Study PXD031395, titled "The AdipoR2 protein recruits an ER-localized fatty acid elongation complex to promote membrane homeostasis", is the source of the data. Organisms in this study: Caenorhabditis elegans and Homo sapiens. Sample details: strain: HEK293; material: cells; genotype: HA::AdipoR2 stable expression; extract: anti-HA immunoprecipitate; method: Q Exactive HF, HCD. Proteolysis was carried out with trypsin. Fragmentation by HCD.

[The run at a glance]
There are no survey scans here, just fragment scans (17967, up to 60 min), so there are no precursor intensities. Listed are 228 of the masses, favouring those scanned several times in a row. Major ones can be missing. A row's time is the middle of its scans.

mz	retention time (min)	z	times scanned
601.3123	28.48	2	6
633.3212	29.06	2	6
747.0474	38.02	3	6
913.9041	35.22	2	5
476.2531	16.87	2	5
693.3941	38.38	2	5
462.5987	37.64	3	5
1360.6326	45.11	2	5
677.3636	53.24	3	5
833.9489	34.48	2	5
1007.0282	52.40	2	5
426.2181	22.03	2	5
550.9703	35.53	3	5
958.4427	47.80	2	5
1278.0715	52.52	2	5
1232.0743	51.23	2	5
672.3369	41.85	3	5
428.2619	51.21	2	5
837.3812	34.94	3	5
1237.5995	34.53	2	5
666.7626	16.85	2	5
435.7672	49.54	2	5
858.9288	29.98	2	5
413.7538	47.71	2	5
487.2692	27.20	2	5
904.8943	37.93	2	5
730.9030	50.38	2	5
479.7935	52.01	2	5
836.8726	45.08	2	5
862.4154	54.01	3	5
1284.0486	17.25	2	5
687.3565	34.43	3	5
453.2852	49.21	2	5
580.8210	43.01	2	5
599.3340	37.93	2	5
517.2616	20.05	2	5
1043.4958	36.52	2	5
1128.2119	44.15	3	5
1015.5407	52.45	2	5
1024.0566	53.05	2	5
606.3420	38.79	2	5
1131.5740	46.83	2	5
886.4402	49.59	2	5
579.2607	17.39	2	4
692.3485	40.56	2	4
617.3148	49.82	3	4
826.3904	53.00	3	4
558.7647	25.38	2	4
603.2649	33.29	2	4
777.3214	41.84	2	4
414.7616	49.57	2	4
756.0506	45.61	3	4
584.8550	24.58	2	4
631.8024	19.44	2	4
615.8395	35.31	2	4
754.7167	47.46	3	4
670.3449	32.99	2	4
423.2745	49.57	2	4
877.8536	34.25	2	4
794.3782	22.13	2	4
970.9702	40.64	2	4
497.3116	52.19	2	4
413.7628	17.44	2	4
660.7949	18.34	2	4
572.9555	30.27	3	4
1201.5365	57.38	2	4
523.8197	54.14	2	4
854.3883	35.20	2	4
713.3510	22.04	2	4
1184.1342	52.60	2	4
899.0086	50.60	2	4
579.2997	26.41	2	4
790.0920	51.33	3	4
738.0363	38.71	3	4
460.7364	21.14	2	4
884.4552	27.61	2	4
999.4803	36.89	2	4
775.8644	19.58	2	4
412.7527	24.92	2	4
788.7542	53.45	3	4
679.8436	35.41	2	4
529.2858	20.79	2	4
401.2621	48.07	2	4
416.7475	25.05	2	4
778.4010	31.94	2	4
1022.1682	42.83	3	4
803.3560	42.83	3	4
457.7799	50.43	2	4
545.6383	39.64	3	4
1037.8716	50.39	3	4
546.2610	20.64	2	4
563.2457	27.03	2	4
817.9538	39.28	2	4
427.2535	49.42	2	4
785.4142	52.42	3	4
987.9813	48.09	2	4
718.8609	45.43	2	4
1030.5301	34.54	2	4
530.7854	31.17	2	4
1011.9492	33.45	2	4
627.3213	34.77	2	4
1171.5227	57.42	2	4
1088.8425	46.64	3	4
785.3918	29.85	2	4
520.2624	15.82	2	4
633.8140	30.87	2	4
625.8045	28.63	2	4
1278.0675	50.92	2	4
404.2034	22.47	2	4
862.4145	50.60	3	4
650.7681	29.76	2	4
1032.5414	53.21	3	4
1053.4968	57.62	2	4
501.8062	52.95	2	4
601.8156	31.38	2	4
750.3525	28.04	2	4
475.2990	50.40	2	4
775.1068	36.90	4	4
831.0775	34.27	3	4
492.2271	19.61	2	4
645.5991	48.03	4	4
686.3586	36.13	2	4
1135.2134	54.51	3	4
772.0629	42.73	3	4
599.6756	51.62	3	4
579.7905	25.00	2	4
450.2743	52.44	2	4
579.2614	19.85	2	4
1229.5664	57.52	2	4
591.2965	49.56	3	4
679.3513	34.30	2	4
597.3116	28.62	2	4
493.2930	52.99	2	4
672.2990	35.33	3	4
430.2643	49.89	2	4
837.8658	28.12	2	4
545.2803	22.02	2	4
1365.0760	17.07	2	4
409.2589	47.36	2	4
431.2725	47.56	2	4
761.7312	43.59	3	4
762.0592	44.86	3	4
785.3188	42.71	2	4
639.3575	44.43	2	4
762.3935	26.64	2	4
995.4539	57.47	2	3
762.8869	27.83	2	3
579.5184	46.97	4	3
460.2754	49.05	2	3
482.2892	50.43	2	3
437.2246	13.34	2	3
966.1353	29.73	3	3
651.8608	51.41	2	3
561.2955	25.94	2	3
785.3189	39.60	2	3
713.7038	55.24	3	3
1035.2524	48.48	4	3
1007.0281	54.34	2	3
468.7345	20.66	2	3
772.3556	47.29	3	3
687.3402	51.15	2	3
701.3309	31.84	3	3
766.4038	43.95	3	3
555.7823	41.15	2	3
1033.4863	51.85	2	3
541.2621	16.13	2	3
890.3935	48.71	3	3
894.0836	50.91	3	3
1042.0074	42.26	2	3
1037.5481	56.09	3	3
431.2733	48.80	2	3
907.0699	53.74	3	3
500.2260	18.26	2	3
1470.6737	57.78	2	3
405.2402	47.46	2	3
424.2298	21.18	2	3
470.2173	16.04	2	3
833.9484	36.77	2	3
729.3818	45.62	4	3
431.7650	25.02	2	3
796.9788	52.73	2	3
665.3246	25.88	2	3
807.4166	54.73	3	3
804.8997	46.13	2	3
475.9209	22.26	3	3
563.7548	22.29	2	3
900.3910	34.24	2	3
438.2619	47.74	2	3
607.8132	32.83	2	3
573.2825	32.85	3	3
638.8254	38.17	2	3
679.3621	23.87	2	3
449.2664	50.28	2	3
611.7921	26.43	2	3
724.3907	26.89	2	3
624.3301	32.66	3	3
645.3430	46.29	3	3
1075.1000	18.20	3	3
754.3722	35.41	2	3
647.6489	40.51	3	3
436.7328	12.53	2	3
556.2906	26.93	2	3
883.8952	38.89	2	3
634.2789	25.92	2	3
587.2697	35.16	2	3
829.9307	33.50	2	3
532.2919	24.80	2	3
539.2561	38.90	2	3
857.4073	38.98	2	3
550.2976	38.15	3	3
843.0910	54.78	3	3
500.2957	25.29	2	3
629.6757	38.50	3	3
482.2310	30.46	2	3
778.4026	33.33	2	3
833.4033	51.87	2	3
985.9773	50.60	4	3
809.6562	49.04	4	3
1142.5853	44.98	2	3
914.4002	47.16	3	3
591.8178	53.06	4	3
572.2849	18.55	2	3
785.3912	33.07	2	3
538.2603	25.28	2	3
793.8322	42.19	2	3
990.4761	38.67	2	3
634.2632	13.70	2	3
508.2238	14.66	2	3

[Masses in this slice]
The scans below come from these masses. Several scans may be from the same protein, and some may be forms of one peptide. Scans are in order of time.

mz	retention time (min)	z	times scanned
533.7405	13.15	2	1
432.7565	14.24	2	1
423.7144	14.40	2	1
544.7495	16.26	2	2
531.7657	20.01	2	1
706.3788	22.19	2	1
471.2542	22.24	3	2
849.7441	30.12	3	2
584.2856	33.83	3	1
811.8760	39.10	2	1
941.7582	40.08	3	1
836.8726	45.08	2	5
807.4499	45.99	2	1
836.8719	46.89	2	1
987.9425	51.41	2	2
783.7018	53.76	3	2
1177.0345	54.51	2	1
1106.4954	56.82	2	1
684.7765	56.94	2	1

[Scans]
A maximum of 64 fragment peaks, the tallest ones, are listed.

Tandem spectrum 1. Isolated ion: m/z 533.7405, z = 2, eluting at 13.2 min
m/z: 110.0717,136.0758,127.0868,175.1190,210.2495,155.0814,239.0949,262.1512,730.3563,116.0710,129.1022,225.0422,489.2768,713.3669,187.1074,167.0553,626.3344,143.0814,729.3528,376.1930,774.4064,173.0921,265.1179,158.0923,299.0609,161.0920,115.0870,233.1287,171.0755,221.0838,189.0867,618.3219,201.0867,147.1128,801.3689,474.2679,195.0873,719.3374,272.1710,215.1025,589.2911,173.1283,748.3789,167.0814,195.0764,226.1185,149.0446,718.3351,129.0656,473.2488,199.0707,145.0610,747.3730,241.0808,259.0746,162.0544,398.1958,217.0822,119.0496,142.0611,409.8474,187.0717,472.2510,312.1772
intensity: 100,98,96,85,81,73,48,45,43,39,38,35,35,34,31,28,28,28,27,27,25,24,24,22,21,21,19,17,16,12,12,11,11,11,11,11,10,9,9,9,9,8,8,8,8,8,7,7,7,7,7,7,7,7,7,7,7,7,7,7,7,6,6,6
Assigned peaks: nothing assigned
Sequence: unassigned

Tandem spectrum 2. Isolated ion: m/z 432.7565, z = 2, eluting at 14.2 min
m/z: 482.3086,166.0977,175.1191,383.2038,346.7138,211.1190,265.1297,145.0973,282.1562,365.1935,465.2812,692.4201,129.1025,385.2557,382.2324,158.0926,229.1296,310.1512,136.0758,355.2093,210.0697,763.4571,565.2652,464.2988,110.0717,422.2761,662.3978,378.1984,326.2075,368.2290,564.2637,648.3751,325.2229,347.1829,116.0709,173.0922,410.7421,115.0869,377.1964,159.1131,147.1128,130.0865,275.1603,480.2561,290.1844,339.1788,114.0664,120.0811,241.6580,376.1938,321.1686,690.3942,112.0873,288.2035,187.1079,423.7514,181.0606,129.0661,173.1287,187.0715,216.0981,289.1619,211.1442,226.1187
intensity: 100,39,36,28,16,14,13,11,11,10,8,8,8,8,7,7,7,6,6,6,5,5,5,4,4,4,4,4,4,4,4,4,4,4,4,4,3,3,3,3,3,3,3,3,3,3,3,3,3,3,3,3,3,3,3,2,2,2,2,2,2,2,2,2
Assigned peaks:
m/z 175.1191: y1 +R
m/z 288.2035: y2 +I
m/z 385.2557: y3 +P
m/z 482.3086: y4 +P
m/z 241.6580: y4(2+)
m/z 290.1844: y5(2+) +P
m/z 383.2038: b3 +ERP
m/z 480.2561: b4 +P
m/z 289.1619: b5(2+) +P
m/z 690.3942: b6 +I
m/z 158.0926: y1-NH3
m/z 464.2988: y4-H2O
m/z 465.2812: y4-NH3
m/z 365.1935: b3-H2O
m/z 355.2093: a3
m/z 662.3978: a6
m/z 423.7514: precursor-H2O(2+)
m/z 211.1442: int PI
m/z 112.0873: Imm-R-NH3
Sequence: ERPPPIR, 0.98

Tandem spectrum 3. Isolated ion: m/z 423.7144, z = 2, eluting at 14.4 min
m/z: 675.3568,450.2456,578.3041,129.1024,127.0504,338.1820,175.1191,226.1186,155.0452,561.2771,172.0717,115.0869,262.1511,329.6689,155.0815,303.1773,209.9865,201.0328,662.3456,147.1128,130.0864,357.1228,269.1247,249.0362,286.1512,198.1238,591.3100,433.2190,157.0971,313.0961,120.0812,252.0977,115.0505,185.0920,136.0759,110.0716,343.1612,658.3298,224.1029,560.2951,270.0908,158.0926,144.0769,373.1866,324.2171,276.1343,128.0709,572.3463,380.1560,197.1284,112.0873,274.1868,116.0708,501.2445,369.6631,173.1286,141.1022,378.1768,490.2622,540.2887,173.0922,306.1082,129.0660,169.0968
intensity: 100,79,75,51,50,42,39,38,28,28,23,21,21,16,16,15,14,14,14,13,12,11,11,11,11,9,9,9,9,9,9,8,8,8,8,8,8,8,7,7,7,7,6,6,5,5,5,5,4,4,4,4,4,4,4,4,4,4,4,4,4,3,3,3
Assigned peaks:
m/z 175.1191: y1 +R
m/z 303.1773: y2 +Q
m/z 450.2456: y3 +F
m/z 578.3041: y4 +Q
m/z 675.3568: y5 +P
m/z 338.1820: y5(2+)
m/z 172.0717: b2 +GN
m/z 269.1247: b3 +P
m/z 158.0926: y1-NH3
m/z 286.1512: y2-NH3
m/z 433.2190: y3-NH3
m/z 560.2951: y4-H2O
m/z 561.2771: y4-NH3
m/z 658.3298: y5-NH3
m/z 329.6689: y5-NH3(2+)
m/z 155.0452: b2-NH3
m/z 252.0977: b3-NH3
m/z 380.1560: b4-NH3
m/z 144.0769: a2
m/z 198.1238: int PQ-CO
m/z 226.1186: int PQ
m/z 276.1343: int QF
m/z 373.1866: int PQF
m/z 501.2445: int PQFQ
m/z 112.0873: Imm-R-NH3
m/z 120.0812: Imm-F
Sequence: GNPQFQR, 0.99

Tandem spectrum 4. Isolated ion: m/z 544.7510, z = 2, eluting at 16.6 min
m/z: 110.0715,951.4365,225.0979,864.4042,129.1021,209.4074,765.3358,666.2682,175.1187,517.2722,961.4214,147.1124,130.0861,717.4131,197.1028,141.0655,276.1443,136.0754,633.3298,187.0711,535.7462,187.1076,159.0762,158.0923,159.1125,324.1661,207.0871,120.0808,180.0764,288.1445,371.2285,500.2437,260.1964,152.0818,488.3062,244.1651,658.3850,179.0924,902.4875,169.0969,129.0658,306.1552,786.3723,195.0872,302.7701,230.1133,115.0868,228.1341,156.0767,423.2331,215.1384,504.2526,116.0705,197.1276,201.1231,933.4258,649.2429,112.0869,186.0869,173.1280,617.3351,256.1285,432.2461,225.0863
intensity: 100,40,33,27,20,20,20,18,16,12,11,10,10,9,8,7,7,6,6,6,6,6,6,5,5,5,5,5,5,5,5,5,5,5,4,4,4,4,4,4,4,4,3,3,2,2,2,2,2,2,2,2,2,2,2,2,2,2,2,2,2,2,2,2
Assigned peaks:
m/z 175.1187: y1 +R
m/z 517.2722: y5
m/z 666.2682: y6 +C(mmts)
m/z 765.3358: y7 +V
m/z 864.4042: y8 +V
m/z 951.4365: y9 +S
m/z 225.0979: b2 +HS
m/z 324.1661: b3 +V
m/z 423.2331: b4 +V
m/z 158.0923: y1-NH3
m/z 500.2437: y5-NH3
m/z 649.2429: y6-NH3
m/z 933.4258: y9-H2O
m/z 207.0871: b2-H2O
m/z 306.1552: b3-H2O
m/z 197.1028: a2
m/z 535.7462: precursor-H2O(2+)
m/z 141.0655: int AS-H2O
m/z 159.0762: int AS
m/z 159.1125: int SV-CO
m/z 169.0969: int PA
m/z 187.1076: int SV
m/z 256.1285: int PAS
m/z 110.0715: Imm-H
m/z 112.0869: Imm-R-NH3
Sequence: HSVVC(mmts)PASSR, 0.99

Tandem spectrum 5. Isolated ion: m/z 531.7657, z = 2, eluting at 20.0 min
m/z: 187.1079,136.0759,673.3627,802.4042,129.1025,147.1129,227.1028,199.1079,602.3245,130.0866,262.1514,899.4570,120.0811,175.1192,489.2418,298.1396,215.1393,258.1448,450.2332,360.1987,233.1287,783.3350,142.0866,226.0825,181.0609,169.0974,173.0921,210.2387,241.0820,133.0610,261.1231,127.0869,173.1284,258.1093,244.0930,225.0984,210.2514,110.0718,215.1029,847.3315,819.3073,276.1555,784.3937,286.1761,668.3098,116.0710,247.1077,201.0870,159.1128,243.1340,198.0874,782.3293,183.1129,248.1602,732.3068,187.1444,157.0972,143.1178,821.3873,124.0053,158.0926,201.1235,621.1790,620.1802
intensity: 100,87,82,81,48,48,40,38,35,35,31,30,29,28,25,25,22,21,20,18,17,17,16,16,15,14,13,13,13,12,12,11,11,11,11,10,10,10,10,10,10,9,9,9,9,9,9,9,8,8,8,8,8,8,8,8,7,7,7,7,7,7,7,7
Assigned peaks:
m/z 175.1192: y1 +R
m/z 360.1987: y3 +QG
m/z 489.2418: y4 +E
m/z 602.3245: y5 +L
m/z 673.3627: y6 +A
m/z 802.4042: y7 +E
m/z 899.4570: y8 +P
m/z 450.2332: y8(2+)
m/z 261.1231: b2 +YP
m/z 158.0926: y1-NH3
m/z 784.3937: y7-H2O
m/z 233.1287: a2
m/z 298.1396: int PEA
m/z 136.0759: Imm-Y
Sequence: YPEALEQGR, 0.99

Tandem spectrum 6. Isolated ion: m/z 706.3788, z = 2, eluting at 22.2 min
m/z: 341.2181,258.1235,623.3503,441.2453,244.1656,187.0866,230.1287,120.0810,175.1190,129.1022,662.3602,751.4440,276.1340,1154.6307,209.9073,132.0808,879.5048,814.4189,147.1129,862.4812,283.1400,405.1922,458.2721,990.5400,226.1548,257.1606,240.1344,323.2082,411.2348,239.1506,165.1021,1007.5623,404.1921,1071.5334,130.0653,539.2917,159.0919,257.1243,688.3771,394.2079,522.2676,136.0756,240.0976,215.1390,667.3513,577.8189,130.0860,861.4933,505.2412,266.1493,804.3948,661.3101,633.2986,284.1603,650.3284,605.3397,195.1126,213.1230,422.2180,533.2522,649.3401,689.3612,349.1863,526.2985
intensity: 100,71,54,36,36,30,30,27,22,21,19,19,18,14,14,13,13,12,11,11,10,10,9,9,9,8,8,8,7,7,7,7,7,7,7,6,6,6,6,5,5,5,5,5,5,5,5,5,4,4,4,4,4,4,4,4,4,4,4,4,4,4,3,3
Assigned peaks:
m/z 147.1129: y1 +K
m/z 244.1656: y2 +P
m/z 341.2181: y3 +P
m/z 526.2985: y5 +GQ
m/z 623.3503: y6 +P
m/z 751.4440: y7 +K
m/z 879.5048: y8 +Q
m/z 1007.5623: y9 +Q
m/z 1154.6307: y10 +F
m/z 577.8189: y10(2+)
m/z 258.1235: b2 +AW
m/z 405.1922: b3 +F
m/z 533.2522: b4 +Q
m/z 661.3101: b5 +Q
m/z 1071.5334: b9
m/z 129.1022: y1-H2O
m/z 130.0860: y1-NH3
m/z 226.1548: y2-H2O
m/z 323.2082: y3-H2O
m/z 862.4812: y8-NH3
m/z 990.5400: y9-NH3
m/z 230.1287: a2
m/z 195.1126: int PP
m/z 257.1243: int QQ
m/z 257.1606: int QK
m/z 276.1340: int FQ
m/z 283.1400: int PGQ
m/z 404.1921: int FQQ
m/z 411.2348: int QKPG
m/z 120.0810: Imm-F
m/z 159.0919: Imm-W
Sequence: AWFQQKPGQPPK, 0.99

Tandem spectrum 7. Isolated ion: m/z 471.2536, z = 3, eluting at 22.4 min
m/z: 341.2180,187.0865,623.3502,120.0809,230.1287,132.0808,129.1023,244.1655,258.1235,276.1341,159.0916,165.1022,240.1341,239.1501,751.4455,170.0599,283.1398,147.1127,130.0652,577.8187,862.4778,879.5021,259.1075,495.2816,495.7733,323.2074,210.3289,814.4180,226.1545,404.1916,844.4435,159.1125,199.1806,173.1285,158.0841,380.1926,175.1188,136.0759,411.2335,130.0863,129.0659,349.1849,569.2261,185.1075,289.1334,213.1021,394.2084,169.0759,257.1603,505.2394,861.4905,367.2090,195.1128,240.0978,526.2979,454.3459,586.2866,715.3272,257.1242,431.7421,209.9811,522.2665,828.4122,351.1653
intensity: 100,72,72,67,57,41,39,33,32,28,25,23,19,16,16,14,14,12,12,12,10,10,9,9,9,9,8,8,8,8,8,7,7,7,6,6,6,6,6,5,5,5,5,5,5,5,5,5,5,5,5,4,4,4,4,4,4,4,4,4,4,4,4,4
Same neutral mass as scan 6, at another charge and at about the same time. Shared peaks include that scan's y1, y2, y3, y5, y6, y7, y8 and y10(2+).
Assigned peaks:
m/z 147.1127: y1 +K
m/z 244.1655: y2 +P
m/z 341.2180: y3 +P
m/z 526.2979: y5 +GQ
m/z 623.3502: y6 +P
m/z 751.4455: y7 +K
m/z 879.5021: y8 +Q
m/z 577.8187: y10(2+) +FQ
m/z 258.1235: b2 +AW
m/z 129.1023: y1-H2O
m/z 130.0863: y1-NH3
m/z 226.1545: y2-H2O
m/z 323.2074: y3-H2O
m/z 862.4778: y8-NH3
m/z 431.7421: y8-NH3(2+)
m/z 495.7733: y9-NH3(2+)
m/z 230.1287: a2
m/z 195.1128: int PP
m/z 257.1242: int QQ
m/z 257.1603: int QK
m/z 276.1341: int FQ
m/z 283.1398: int PGQ
m/z 380.1926: int PGQP
m/z 404.1916: int FQQ
m/z 411.2335: int QKPG
m/z 120.0809: Imm-F
m/z 159.0916: Imm-W
Sequence: AWFQQKPGQPPK, 0.98

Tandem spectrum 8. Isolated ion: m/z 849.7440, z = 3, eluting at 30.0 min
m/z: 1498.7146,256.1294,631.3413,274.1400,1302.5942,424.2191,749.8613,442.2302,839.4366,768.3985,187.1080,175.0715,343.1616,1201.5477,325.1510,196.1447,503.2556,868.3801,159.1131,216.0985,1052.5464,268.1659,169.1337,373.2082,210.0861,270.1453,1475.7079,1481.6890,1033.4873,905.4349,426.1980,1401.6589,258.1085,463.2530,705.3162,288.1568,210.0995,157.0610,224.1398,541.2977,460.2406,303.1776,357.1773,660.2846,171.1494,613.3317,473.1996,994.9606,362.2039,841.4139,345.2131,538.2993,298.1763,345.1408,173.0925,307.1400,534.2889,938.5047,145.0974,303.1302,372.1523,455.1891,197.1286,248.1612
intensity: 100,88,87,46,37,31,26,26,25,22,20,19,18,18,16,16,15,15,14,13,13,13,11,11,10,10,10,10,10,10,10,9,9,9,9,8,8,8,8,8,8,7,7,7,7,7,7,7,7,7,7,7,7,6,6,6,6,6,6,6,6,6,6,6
Assigned peaks:
m/z 248.1612: y2 +TK
m/z 362.2039: y3 +N
m/z 463.2530: y4 +T
m/z 534.2889: y5 +A
m/z 631.3413: y6 +P
m/z 768.3985: y7 +H
m/z 839.4366: y8 +A
m/z 938.5047: y9 +V
m/z 1052.5464: y10 +N
m/z 1201.5477: y11 +C(mmts)
m/z 1302.5942: y12 +T
m/z 1401.6589: y13 +V
m/z 1498.7146: y14 +P
m/z 749.8613: y14(2+)
m/z 994.9606: y19(2+)
m/z 175.0715: b2 +SS
m/z 274.1400: b3 +V
m/z 373.2082: b4 +V
m/z 460.2406: b5 +S
m/z 173.0925: y3-NH3(2+)
m/z 613.3317: y6-H2O
m/z 1481.6890: y14-NH3
m/z 157.0610: b2-H2O
m/z 256.1294: b3-H2O
m/z 442.2302: b5-H2O
m/z 541.2977: b6-H2O
m/z 345.2131: a4
m/z 159.1131: int SV-CO
m/z 169.1337: int PV-CO
m/z 187.1080: int SV
m/z 197.1286: int PV
m/z 216.0985: int SQ
m/z 270.1453: int PAT
m/z 288.1568: int SVT
m/z 298.1763: int PVT
m/z 303.1302: int SSQ
m/z 660.2846: int PVTC(mmts)NV
Sequence: SSVVSVTSSSQPVTC(mmts)NVAHPATNTK, 0.99

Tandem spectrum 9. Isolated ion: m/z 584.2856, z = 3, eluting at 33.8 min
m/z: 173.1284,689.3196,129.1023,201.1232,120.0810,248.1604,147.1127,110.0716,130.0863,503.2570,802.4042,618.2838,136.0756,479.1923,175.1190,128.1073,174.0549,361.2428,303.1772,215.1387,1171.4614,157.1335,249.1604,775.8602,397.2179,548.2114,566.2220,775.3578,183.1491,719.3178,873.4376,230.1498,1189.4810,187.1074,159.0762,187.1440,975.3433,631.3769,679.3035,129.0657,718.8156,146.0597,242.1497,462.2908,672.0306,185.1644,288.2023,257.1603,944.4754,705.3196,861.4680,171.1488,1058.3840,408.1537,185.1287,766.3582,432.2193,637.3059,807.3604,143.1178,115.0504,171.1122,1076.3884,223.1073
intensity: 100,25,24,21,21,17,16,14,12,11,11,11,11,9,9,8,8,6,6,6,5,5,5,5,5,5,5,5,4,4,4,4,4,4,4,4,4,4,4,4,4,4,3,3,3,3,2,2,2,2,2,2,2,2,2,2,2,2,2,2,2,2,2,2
Assigned peaks:
m/z 175.1190: y1 +R
m/z 303.1772: y2 +Q
m/z 432.2193: y3 +E
m/z 503.2570: y4 +A
m/z 618.2838: y5 +D
m/z 689.3196: y6 +A
m/z 802.4042: y7 +I
m/z 873.4376: y8 +A
m/z 944.4754: y9 +A
m/z 257.1603: b2 +KQ
m/z 408.1537: b3 +C(triox)
m/z 479.1923: b4 +A
m/z 566.2220: b5 +S
m/z 679.3035: b6 +L
m/z 807.3604: b7 +Q
m/z 120.0810: b2-H2O(2+)
m/z 548.2114: b5-H2O
Sequence: KQC(triox)ASLQAAIADAEQR, 0.90

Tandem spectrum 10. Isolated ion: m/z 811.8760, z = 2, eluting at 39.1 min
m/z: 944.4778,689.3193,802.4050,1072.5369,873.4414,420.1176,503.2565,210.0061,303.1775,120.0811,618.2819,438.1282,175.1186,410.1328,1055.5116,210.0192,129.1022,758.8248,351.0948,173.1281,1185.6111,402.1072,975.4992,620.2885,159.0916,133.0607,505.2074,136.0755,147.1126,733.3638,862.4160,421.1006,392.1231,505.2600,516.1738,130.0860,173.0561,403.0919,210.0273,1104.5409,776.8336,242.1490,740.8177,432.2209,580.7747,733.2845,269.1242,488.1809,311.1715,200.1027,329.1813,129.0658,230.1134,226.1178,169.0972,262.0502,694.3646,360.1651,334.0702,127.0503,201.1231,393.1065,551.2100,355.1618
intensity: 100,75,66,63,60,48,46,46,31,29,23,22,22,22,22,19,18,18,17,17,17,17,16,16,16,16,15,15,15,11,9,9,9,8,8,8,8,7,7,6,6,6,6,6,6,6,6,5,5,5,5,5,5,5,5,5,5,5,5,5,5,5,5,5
Relative to scan 9, this peptide measures about 128.10 Da lighter. The peaks in common include scan 9's y2, y3, y4, y5, y6, y7, y8 and y9. Moved by the same mass: that scan's b4 to 351.0948 (b3 here), b5 to 438.1282 (b4 here), b6 to 551.2100 (b5 here).
Assigned peaks:
m/z 175.1186: y1 +R
m/z 303.1775: y2 +Q
m/z 432.2209: y3 +E
m/z 503.2565: y4 +A
m/z 618.2819: y5 +D
m/z 689.3193: y6 +A
m/z 802.4050: y7 +I
m/z 873.4414: y8 +A
m/z 944.4778: y9 +A
m/z 1072.5369: y10 +Q
m/z 1185.6111: y11 +L
m/z 351.0948: b3 +QC(triox)A
m/z 438.1282: b4 +S
m/z 551.2100: b5 +L
m/z 1055.5116: y10-NH3
m/z 262.0502: b2-H2O
m/z 334.0702: b3-NH3
m/z 420.1176: b4-H2O
m/z 421.1006: b4-NH3
m/z 733.2845: b7-NH3
m/z 410.1328: a4
m/z 173.1281: int SL-CO
m/z 200.1027: int QA
m/z 201.1231: int SL
m/z 242.1490: int LQ
m/z 311.1715: int SLQ-H2O
m/z 329.1813: int SLQ
Sequence: QC(triox)ASLQAAIADAEQR, 0.90

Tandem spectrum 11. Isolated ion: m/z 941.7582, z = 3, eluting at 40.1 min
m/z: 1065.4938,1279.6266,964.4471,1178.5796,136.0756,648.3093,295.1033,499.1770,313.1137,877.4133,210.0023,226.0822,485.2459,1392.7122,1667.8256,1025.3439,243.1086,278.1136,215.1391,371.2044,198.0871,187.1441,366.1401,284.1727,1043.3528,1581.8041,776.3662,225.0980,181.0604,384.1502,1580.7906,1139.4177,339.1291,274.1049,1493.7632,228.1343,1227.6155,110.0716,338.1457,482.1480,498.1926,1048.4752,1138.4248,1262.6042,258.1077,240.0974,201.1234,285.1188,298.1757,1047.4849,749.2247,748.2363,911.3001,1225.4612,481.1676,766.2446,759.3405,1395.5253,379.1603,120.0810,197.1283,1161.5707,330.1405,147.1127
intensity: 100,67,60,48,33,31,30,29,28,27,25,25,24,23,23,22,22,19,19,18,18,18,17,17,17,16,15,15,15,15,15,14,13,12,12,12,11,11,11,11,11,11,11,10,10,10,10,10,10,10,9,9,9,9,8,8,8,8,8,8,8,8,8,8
Assigned peaks:
m/z 147.1127: y1 +K
m/z 284.1727: y2 +H
m/z 371.2044: y3 +S
m/z 485.2459: y4 +N
m/z 648.3093: y5 +Y
m/z 776.3662: y6 +Q
m/z 877.4133: y7 +T
m/z 964.4471: y8 +S
m/z 1065.4938: y9 +T
m/z 1178.5796: y10 +L
m/z 1279.6266: y11 +T
m/z 1392.7122: y12 +L
m/z 1493.7632: y13 +T
m/z 1580.7906: y14 +S
m/z 1667.8256: y15 +S
m/z 243.1086: b2 +QN
m/z 330.1405: b3 +S
m/z 766.2446: b7
m/z 1043.3528: b9 +YN
m/z 759.3405: y6-NH3
m/z 1047.4849: y9-H2O
m/z 1048.4752: y9-NH3
m/z 1262.6042: y11-NH3
m/z 225.0980: b2-H2O
m/z 226.0822: b2-NH3
m/z 313.1137: b3-NH3
m/z 384.1502: b4-NH3
m/z 498.1926: b5-H2O
m/z 499.1770: b5-NH3
m/z 748.2363: b7-H2O
m/z 749.2247: b7-NH3
m/z 911.3001: b8-H2O
m/z 1025.3439: b9-H2O
m/z 1138.4248: b10-H2O
m/z 1139.4177: b10-NH3
m/z 1225.4612: b11-H2O
m/z 187.1441: int TL-CO
m/z 197.1283: int TL-H2O
m/z 201.1234: int LS
m/z 215.1391: int TL
m/z 228.1343: int NL
m/z 274.1049: int SAD
m/z 278.1136: int YN
m/z 379.1603: int TYN
m/z 110.0716: Imm-H
m/z 136.0756: Imm-Y
m/z 1581.8041: y14 iso1
Sequence: QNSADC(mmts)TYNLSSTLTLTSTQYNSHK, 0.99

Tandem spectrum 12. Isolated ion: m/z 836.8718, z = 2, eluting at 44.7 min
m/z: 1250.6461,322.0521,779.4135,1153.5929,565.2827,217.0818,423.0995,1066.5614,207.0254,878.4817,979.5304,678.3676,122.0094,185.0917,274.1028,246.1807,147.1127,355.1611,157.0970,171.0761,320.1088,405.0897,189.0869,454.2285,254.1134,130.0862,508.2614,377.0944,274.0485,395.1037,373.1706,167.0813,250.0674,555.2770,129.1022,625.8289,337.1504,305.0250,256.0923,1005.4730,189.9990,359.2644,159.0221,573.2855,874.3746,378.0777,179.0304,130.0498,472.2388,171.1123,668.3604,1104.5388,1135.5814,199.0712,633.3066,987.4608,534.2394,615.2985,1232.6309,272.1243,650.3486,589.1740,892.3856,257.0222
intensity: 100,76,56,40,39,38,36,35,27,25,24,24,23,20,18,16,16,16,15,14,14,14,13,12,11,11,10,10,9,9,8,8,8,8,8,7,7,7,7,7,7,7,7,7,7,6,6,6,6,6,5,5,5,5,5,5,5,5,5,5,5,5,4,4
Assigned peaks:
m/z 147.1127: y1 +K
m/z 246.1807: y2 +V
m/z 359.2644: y3 +L
m/z 508.2614: y4 +C(mmts)
m/z 565.2827: y5 +G
m/z 678.3676: y6 +L
m/z 779.4135: y7 +T
m/z 878.4817: y8 +V
m/z 979.5304: y9 +T
m/z 1066.5614: y10 +S
m/z 1153.5929: y11 +S
m/z 1250.6461: y12 +P
m/z 625.8289: y12(2+)
m/z 207.0254: b2 +C(mmts)G
m/z 322.0521: b3 +D
m/z 423.0995: b4 +T
m/z 129.1022: y1-H2O
m/z 130.0862: y1-NH3
m/z 1135.5814: y11-H2O
m/z 1232.6309: y12-H2O
m/z 405.0897: b4-H2O
m/z 589.1740: b6-H2O
m/z 122.0094: a1
m/z 179.0304: a2
m/z 395.1037: a4
m/z 157.0970: int PS-CO
m/z 167.0813: int PS-H2O
m/z 171.0761: int ST-H2O
m/z 171.1123: int LG
m/z 185.0917: int PS
m/z 189.0869: int ST
m/z 199.0712: int DT-H2O
m/z 217.0818: int DT
m/z 254.1134: int PSS-H2O
m/z 256.0923: int GDT-H2O
m/z 272.1243: int PSS
m/z 274.1028: int GDT
m/z 320.1088: int LGC(mmts)
m/z 373.1706: int TPSS
m/z 472.2388: int PSSTV
m/z 573.2855: int PSSTVT
Sequence: C(mmts)GDTPSSTVTLGC(mmts)LVK, 0.99

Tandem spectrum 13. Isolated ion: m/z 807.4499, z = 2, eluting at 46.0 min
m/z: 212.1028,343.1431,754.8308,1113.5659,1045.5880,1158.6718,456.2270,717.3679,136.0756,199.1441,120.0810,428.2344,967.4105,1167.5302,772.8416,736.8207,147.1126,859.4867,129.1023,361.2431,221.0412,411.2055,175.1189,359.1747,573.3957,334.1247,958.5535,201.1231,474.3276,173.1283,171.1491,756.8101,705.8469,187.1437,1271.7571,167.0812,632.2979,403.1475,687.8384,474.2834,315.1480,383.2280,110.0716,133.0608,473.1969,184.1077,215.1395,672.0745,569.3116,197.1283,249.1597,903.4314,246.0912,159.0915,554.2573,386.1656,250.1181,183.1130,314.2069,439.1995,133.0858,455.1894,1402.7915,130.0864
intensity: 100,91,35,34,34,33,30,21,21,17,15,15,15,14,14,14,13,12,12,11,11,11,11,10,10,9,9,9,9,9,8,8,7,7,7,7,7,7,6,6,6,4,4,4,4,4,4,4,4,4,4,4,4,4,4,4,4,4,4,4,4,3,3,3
Assigned peaks:
m/z 147.1126: y1 +K
m/z 361.2431: y3 +TI
m/z 474.3276: y4 +I
m/z 573.3957: y5 +V
m/z 859.4867: y8 +NGD
m/z 958.5535: y9 +V
m/z 1045.5880: y10 +S
m/z 1158.6718: y11 +I
m/z 1271.7571: y12 +I
m/z 1402.7915: y13 +M
m/z 212.1028: b2 +PN
m/z 343.1431: b3 +M
m/z 456.2270: b4 +I
m/z 569.3116: b5 +I
m/z 129.1023: y1-H2O
m/z 130.0864: y1-NH3
m/z 439.1995: b4-NH3
m/z 184.1077: a2
m/z 315.1480: a3
m/z 428.2344: a4
m/z 173.1283: int IS-CO
m/z 183.1130: int IS-H2O
m/z 187.1437: int IT-CO
m/z 197.1283: int IT-H2O
m/z 201.1231: int IS
m/z 215.1395: int IT
m/z 246.0912: int NM
m/z 314.2069: int IIS
m/z 359.1747: int NMI
m/z 386.1656: int VNGD
Sequence: PNMIISVNGDVITIK, 0.99

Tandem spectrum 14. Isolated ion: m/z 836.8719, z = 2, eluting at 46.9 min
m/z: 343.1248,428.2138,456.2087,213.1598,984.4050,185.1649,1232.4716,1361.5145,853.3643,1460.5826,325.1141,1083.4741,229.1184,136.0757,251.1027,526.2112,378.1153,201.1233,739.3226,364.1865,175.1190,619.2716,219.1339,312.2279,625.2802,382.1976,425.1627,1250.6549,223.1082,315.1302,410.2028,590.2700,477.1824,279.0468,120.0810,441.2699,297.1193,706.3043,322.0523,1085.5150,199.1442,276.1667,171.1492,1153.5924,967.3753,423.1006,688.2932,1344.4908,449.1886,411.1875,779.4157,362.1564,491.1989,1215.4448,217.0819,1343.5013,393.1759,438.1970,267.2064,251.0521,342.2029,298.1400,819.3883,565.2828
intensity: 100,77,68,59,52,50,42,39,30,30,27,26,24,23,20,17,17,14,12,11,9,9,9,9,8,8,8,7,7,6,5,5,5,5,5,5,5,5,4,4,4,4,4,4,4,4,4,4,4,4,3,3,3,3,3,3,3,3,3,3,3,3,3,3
Assigned peaks:
m/z 175.1190: y1 +R
m/z 276.1667: y2 +T
m/z 425.1627: y3 +C(mmts)
m/z 526.2112: y4 +T
m/z 625.2802: y5 +V
m/z 739.3226: y6 +N
m/z 853.3643: y7 +N
m/z 984.4050: y8 +M
m/z 1083.4741: y9 +V
m/z 1232.4716: y10 +C(mmts)
m/z 1361.5145: y11 +E
m/z 1460.5826: y12 +V
m/z 213.1598: b2 +LV
m/z 312.2279: b3 +V
m/z 441.2699: b4 +E
m/z 590.2700: b5 +C(mmts)
m/z 967.3753: y8-NH3
m/z 1215.4448: y10-NH3
m/z 1343.5013: y11-H2O
m/z 1344.4908: y11-NH3
m/z 185.1649: a2
m/z 171.1492: int VV-CO
m/z 199.1442: int VV
m/z 201.1233: int VT
m/z 229.1184: int VE
m/z 251.0521: int TC(mmts)
m/z 279.0468: int EC(mmts)
m/z 378.1153: int VEC(mmts)
m/z 477.1824: int VVEC(mmts)
Sequence: LVVEC(mmts)VMNNVTC(mmts)TR, 0.99

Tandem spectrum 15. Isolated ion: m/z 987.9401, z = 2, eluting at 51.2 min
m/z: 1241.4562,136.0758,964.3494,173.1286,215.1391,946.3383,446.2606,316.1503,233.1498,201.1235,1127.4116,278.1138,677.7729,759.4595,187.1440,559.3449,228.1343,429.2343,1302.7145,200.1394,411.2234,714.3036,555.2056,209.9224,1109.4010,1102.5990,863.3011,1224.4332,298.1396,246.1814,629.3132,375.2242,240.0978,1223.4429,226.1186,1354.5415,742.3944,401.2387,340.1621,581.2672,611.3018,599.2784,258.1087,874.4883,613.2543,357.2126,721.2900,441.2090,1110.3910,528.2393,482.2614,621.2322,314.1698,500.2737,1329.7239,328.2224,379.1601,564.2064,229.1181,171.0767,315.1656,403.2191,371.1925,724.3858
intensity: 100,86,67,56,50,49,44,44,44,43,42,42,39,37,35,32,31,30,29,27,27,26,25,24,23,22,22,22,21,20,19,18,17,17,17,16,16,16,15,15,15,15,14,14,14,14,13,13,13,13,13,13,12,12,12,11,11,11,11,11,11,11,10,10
Assigned peaks:
m/z 233.1498: y2 +TL
m/z 441.2090: b4
m/z 528.2393: b5 +S
m/z 599.2784: b6 +A
m/z 714.3036: b7 +D
m/z 863.3011: b8 +C(mmts)
m/z 964.3494: b9 +T
m/z 1127.4116: b10 +Y
m/z 1241.4562: b11 +N
m/z 1354.5415: b12 +L
m/z 215.1391: y2-H2O
m/z 328.2224: y3-H2O
m/z 581.2672: b6-H2O
m/z 946.3383: b9-H2O
m/z 1109.4010: b10-H2O
m/z 1110.3910: b10-NH3
m/z 1223.4429: b11-H2O
m/z 1224.4332: b11-NH3
m/z 315.1656: int NLS
m/z 340.1621: int PQN
m/z 379.1601: int TYN
m/z 403.2191: int STLT
m/z 613.2543: int PQNSAD
m/z 136.0758: Imm-Y
Sequence: TPQNSADC(mmts)TYNLSSTLTL, 0.95

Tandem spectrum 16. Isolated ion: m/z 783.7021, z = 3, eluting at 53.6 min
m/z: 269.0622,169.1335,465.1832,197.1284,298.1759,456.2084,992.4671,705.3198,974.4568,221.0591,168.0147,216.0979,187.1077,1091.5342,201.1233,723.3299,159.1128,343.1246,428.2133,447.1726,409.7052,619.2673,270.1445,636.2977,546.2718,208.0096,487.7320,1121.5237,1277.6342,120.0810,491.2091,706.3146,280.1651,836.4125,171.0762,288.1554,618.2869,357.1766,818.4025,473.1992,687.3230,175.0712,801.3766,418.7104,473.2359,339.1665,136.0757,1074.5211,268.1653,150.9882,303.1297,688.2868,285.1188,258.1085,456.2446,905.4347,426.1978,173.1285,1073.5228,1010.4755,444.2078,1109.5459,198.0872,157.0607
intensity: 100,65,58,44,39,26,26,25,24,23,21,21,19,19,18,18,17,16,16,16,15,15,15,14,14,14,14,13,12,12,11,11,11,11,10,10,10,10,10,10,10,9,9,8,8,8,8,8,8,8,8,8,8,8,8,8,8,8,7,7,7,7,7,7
Assigned peaks:
m/z 168.0147: y1 +C(mmts)
m/z 269.0622: y2 +T
m/z 465.1832: y4 +PV
m/z 216.0979: b2 +QS
m/z 303.1297: b3 +S
m/z 473.2359: b5 +GL
m/z 636.2977: b6 +Y
m/z 723.3299: b7 +S
m/z 836.4125: b8 +L
m/z 1010.4755: b10 +SS
m/z 1109.5459: b11 +V
m/z 447.1726: y4-H2O
m/z 198.0872: b2-H2O
m/z 285.1188: b3-H2O
m/z 343.1246: b4-NH3
m/z 456.2084: b5-NH3
m/z 618.2869: b6-H2O
m/z 619.2673: b6-NH3
m/z 705.3198: b7-H2O
m/z 818.4025: b8-H2O
m/z 905.4347: b9-H2O
m/z 992.4671: b10-H2O
m/z 1091.5342: b11-H2O
m/z 1277.6342: b13-H2O
m/z 157.0607: int SS-H2O
m/z 159.1128: int SV-CO
m/z 169.1335: int PV-CO
m/z 173.1285: int SL-CO
m/z 175.0712: int SS
m/z 187.1077: int SV
m/z 197.1284: int PV
m/z 201.1233: int SL
m/z 270.1445: int SLS-H2O
m/z 280.1651: int PVT-H2O
m/z 288.1554: int SLS
m/z 298.1759: int PVT
m/z 136.0757: Imm-Y
Sequence: QSSGLYSLSSVVSVTSSSQPVTC(mmts), 0.99

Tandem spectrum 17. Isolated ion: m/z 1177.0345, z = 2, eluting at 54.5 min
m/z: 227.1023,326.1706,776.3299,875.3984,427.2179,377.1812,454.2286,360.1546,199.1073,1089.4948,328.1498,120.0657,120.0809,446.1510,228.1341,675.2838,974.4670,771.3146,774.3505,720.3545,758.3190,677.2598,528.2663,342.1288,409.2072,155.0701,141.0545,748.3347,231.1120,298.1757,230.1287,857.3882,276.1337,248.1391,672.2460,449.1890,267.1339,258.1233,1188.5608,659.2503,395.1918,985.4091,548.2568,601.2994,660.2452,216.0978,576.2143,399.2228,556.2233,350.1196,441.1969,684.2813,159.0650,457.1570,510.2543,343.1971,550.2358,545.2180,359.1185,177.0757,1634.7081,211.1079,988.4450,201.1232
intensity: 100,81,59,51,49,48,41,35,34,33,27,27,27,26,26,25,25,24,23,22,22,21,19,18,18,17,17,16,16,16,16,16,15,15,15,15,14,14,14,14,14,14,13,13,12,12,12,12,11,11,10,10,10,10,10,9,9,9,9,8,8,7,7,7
Assigned peaks:
m/z 120.0657: y1 +T
m/z 267.1339: y2 +F
m/z 395.1918: y3 +Q
m/z 720.3545: y6 +PEV
m/z 199.1073: b2 +TP
m/z 328.1498: b3 +E
m/z 427.2179: b4 +V
m/z 528.2663: b5 +T
m/z 677.2598: b6 +C(mmts)
m/z 776.3299: b7 +V
m/z 875.3984: b8 +V
m/z 974.4670: b9 +V
m/z 1089.4948: b10 +D
m/z 1188.5608: b11 +V
m/z 377.1812: y3-H2O
m/z 409.2072: b4-H2O
m/z 510.2543: b5-H2O
m/z 659.2503: b6-H2O
m/z 758.3190: b7-H2O
m/z 857.3882: b8-H2O
m/z 399.2228: a4
m/z 748.3347: a7
m/z 201.1232: int VT
m/z 216.0978: int SQ
m/z 227.1023: int PE
m/z 228.1341: int VQ
m/z 248.1391: int QF-CO
m/z 276.1337: int QF
m/z 326.1706: int PEV
m/z 342.1288: int DPE
m/z 350.1196: int VTC(mmts)
m/z 359.1185: int QDD
m/z 441.1969: int DPEV
m/z 446.1510: int SQDD
m/z 449.1890: int VTC(mmts)V
m/z 454.2286: int PEVQ
m/z 457.1570: int DDPE
m/z 576.2143: int PEVTC(mmts)
m/z 601.2994: int PEVQF
m/z 675.2838: int PEVTC(mmts)V
m/z 120.0809: Imm-F
Sequence: TPEVTC(mmts)VVVDVSQDDPEVQFT, 0.99

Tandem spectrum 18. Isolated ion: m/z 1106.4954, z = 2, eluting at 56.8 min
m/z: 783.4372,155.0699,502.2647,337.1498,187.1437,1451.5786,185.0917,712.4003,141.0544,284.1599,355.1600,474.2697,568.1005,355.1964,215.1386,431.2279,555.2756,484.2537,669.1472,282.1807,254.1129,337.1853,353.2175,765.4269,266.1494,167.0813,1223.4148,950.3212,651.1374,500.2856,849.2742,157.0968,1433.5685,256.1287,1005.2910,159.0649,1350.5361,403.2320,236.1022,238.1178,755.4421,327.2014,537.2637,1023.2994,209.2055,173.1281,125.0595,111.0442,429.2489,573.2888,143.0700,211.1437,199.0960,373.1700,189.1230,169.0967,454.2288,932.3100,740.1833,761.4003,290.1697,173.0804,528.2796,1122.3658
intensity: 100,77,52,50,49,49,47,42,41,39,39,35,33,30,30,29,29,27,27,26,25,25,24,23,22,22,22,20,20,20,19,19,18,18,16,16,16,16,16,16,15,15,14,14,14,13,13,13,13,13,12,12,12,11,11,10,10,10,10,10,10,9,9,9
Assigned peaks:
m/z 189.1230: y2 +LG
m/z 290.1697: y3 +T
m/z 761.4003: y8
m/z 169.0967: b2 +AP
m/z 256.1287: b3 +S
m/z 355.1964: b4 +V
m/z 502.2647: b5 +F
m/z 712.4003: b7 +PL
m/z 783.4372: b8 +A
m/z 1350.5361: b13
m/z 1451.5786: b14 +T
m/z 238.1178: b3-H2O
m/z 337.1853: b4-H2O
m/z 484.2537: b5-H2O
m/z 765.4269: b8-H2O
m/z 1433.5685: b14-H2O
m/z 327.2014: a4
m/z 474.2697: a5
m/z 755.4421: a8
m/z 266.1494: int PSV-H2O
m/z 282.1807: int PLA
m/z 284.1599: int PSV
m/z 373.1700: int TPSS
m/z 429.2489: int FPLA
m/z 431.2279: int PSVF
m/z 528.2796: int PSVFP
m/z 568.1005: int PC(mmts)C(mmts)GD
m/z 573.2888: int PSSTVT
m/z 669.1472: int PC(mmts)C(mmts)GDT
Sequence: APSVFPLAPC(mmts)C(mmts)GDTPSSTVTLG, 0.90

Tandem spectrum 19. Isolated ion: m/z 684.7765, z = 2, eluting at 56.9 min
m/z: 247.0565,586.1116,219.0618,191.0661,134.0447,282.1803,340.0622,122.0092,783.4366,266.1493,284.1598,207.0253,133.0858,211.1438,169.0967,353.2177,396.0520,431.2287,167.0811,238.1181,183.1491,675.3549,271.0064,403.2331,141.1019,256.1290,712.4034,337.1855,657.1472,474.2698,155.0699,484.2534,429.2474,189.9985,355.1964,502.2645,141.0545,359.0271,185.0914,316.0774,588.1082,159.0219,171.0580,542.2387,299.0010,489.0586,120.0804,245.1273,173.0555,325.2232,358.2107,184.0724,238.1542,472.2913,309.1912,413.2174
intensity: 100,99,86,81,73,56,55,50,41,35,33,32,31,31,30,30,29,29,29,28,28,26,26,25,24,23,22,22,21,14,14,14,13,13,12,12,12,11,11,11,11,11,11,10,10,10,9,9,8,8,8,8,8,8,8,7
Compared with scan 18, the neutral mass is about 843.44 Da lighter. Shared peaks include scan 18's b2, b3, b4, b5, b7 and b8.
Assigned peaks:
m/z 134.0447: y1 +D
m/z 191.0661: y2 +G
m/z 340.0622: y3 +C(mmts)
m/z 489.0586: y4 +C(mmts)
m/z 586.1116: y5 +P
m/z 657.1472: y6 +A
m/z 169.0967: b2 +AP
m/z 256.1290: b3 +S
m/z 355.1964: b4 +V
m/z 502.2645: b5 +F
m/z 712.4034: b7 +PL
m/z 783.4366: b8 +A
m/z 173.0555: y2-H2O
m/z 238.1181: b3-H2O
m/z 337.1855: b4-H2O
m/z 484.2534: b5-H2O
m/z 141.1019: a2
m/z 474.2698: a5
m/z 266.1493: int PSV-H2O
m/z 282.1803: int PLA
m/z 284.1598: int PSV
m/z 358.2107: int FPL
m/z 396.0520: int PC(mmts)C(mmts)
m/z 429.2474: int FPLA
m/z 431.2287: int PSVF
m/z 120.0804: Imm-F
Sequence: APSVFPLAPC(mmts)C(mmts)GD, 0.99

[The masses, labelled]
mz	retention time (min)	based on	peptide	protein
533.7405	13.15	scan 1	unknown	-
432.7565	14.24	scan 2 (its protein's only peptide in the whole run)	ERPPPIR	sax-1 (rests on one peptide)
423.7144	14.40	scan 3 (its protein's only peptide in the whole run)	GNPQFQR	GPRC5D (rests on one peptide)
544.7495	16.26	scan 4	HSVVC(mmts)PASSR	LY6D
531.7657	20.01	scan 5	YPEALEQGR	IL36G
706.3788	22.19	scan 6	AWFQQKPGQPPK	-
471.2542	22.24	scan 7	AWFQQKPGQPPK	-
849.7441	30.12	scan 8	SSVVSVTSSSQPVTC(mmts)NVAHPATNTK	-
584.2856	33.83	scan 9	KQC(triox)ASLQAAIADAEQR	KRT6C (or a close relative), a contaminant
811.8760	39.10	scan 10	QC(triox)ASLQAAIADAEQR	KRT6C (or a close relative), a contaminant
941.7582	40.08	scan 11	QNSADC(mmts)TYNLSSTLTLTSTQYNSHK	-
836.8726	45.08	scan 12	C(mmts)GDTPSSTVTLGC(mmts)LVK	-
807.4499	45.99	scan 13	PNMIISVNGDVITIK	FABP4
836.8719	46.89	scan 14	LVVEC(mmts)VMNNVTC(mmts)TR	FABP5
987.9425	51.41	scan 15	TPQNSADC(mmts)TYNLSSTLTL	-
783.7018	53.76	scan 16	QSSGLYSLSSVVSVTSSSQPVTC(mmts)	-
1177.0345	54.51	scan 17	TPEVTC(mmts)VVVDVSQDDPEVQFT	-
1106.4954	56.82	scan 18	APSVFPLAPC(mmts)C(mmts)GDTPSSTVTLG	-
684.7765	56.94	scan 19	APSVFPLAPC(mmts)C(mmts)GD	-

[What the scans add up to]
- Scans 9 and 10: 2 peptides of Keratin, type II cytoskeletal 6C (KRT6C, P48668), a common contaminant. These scans cover residues 400-415 of its 564 residues.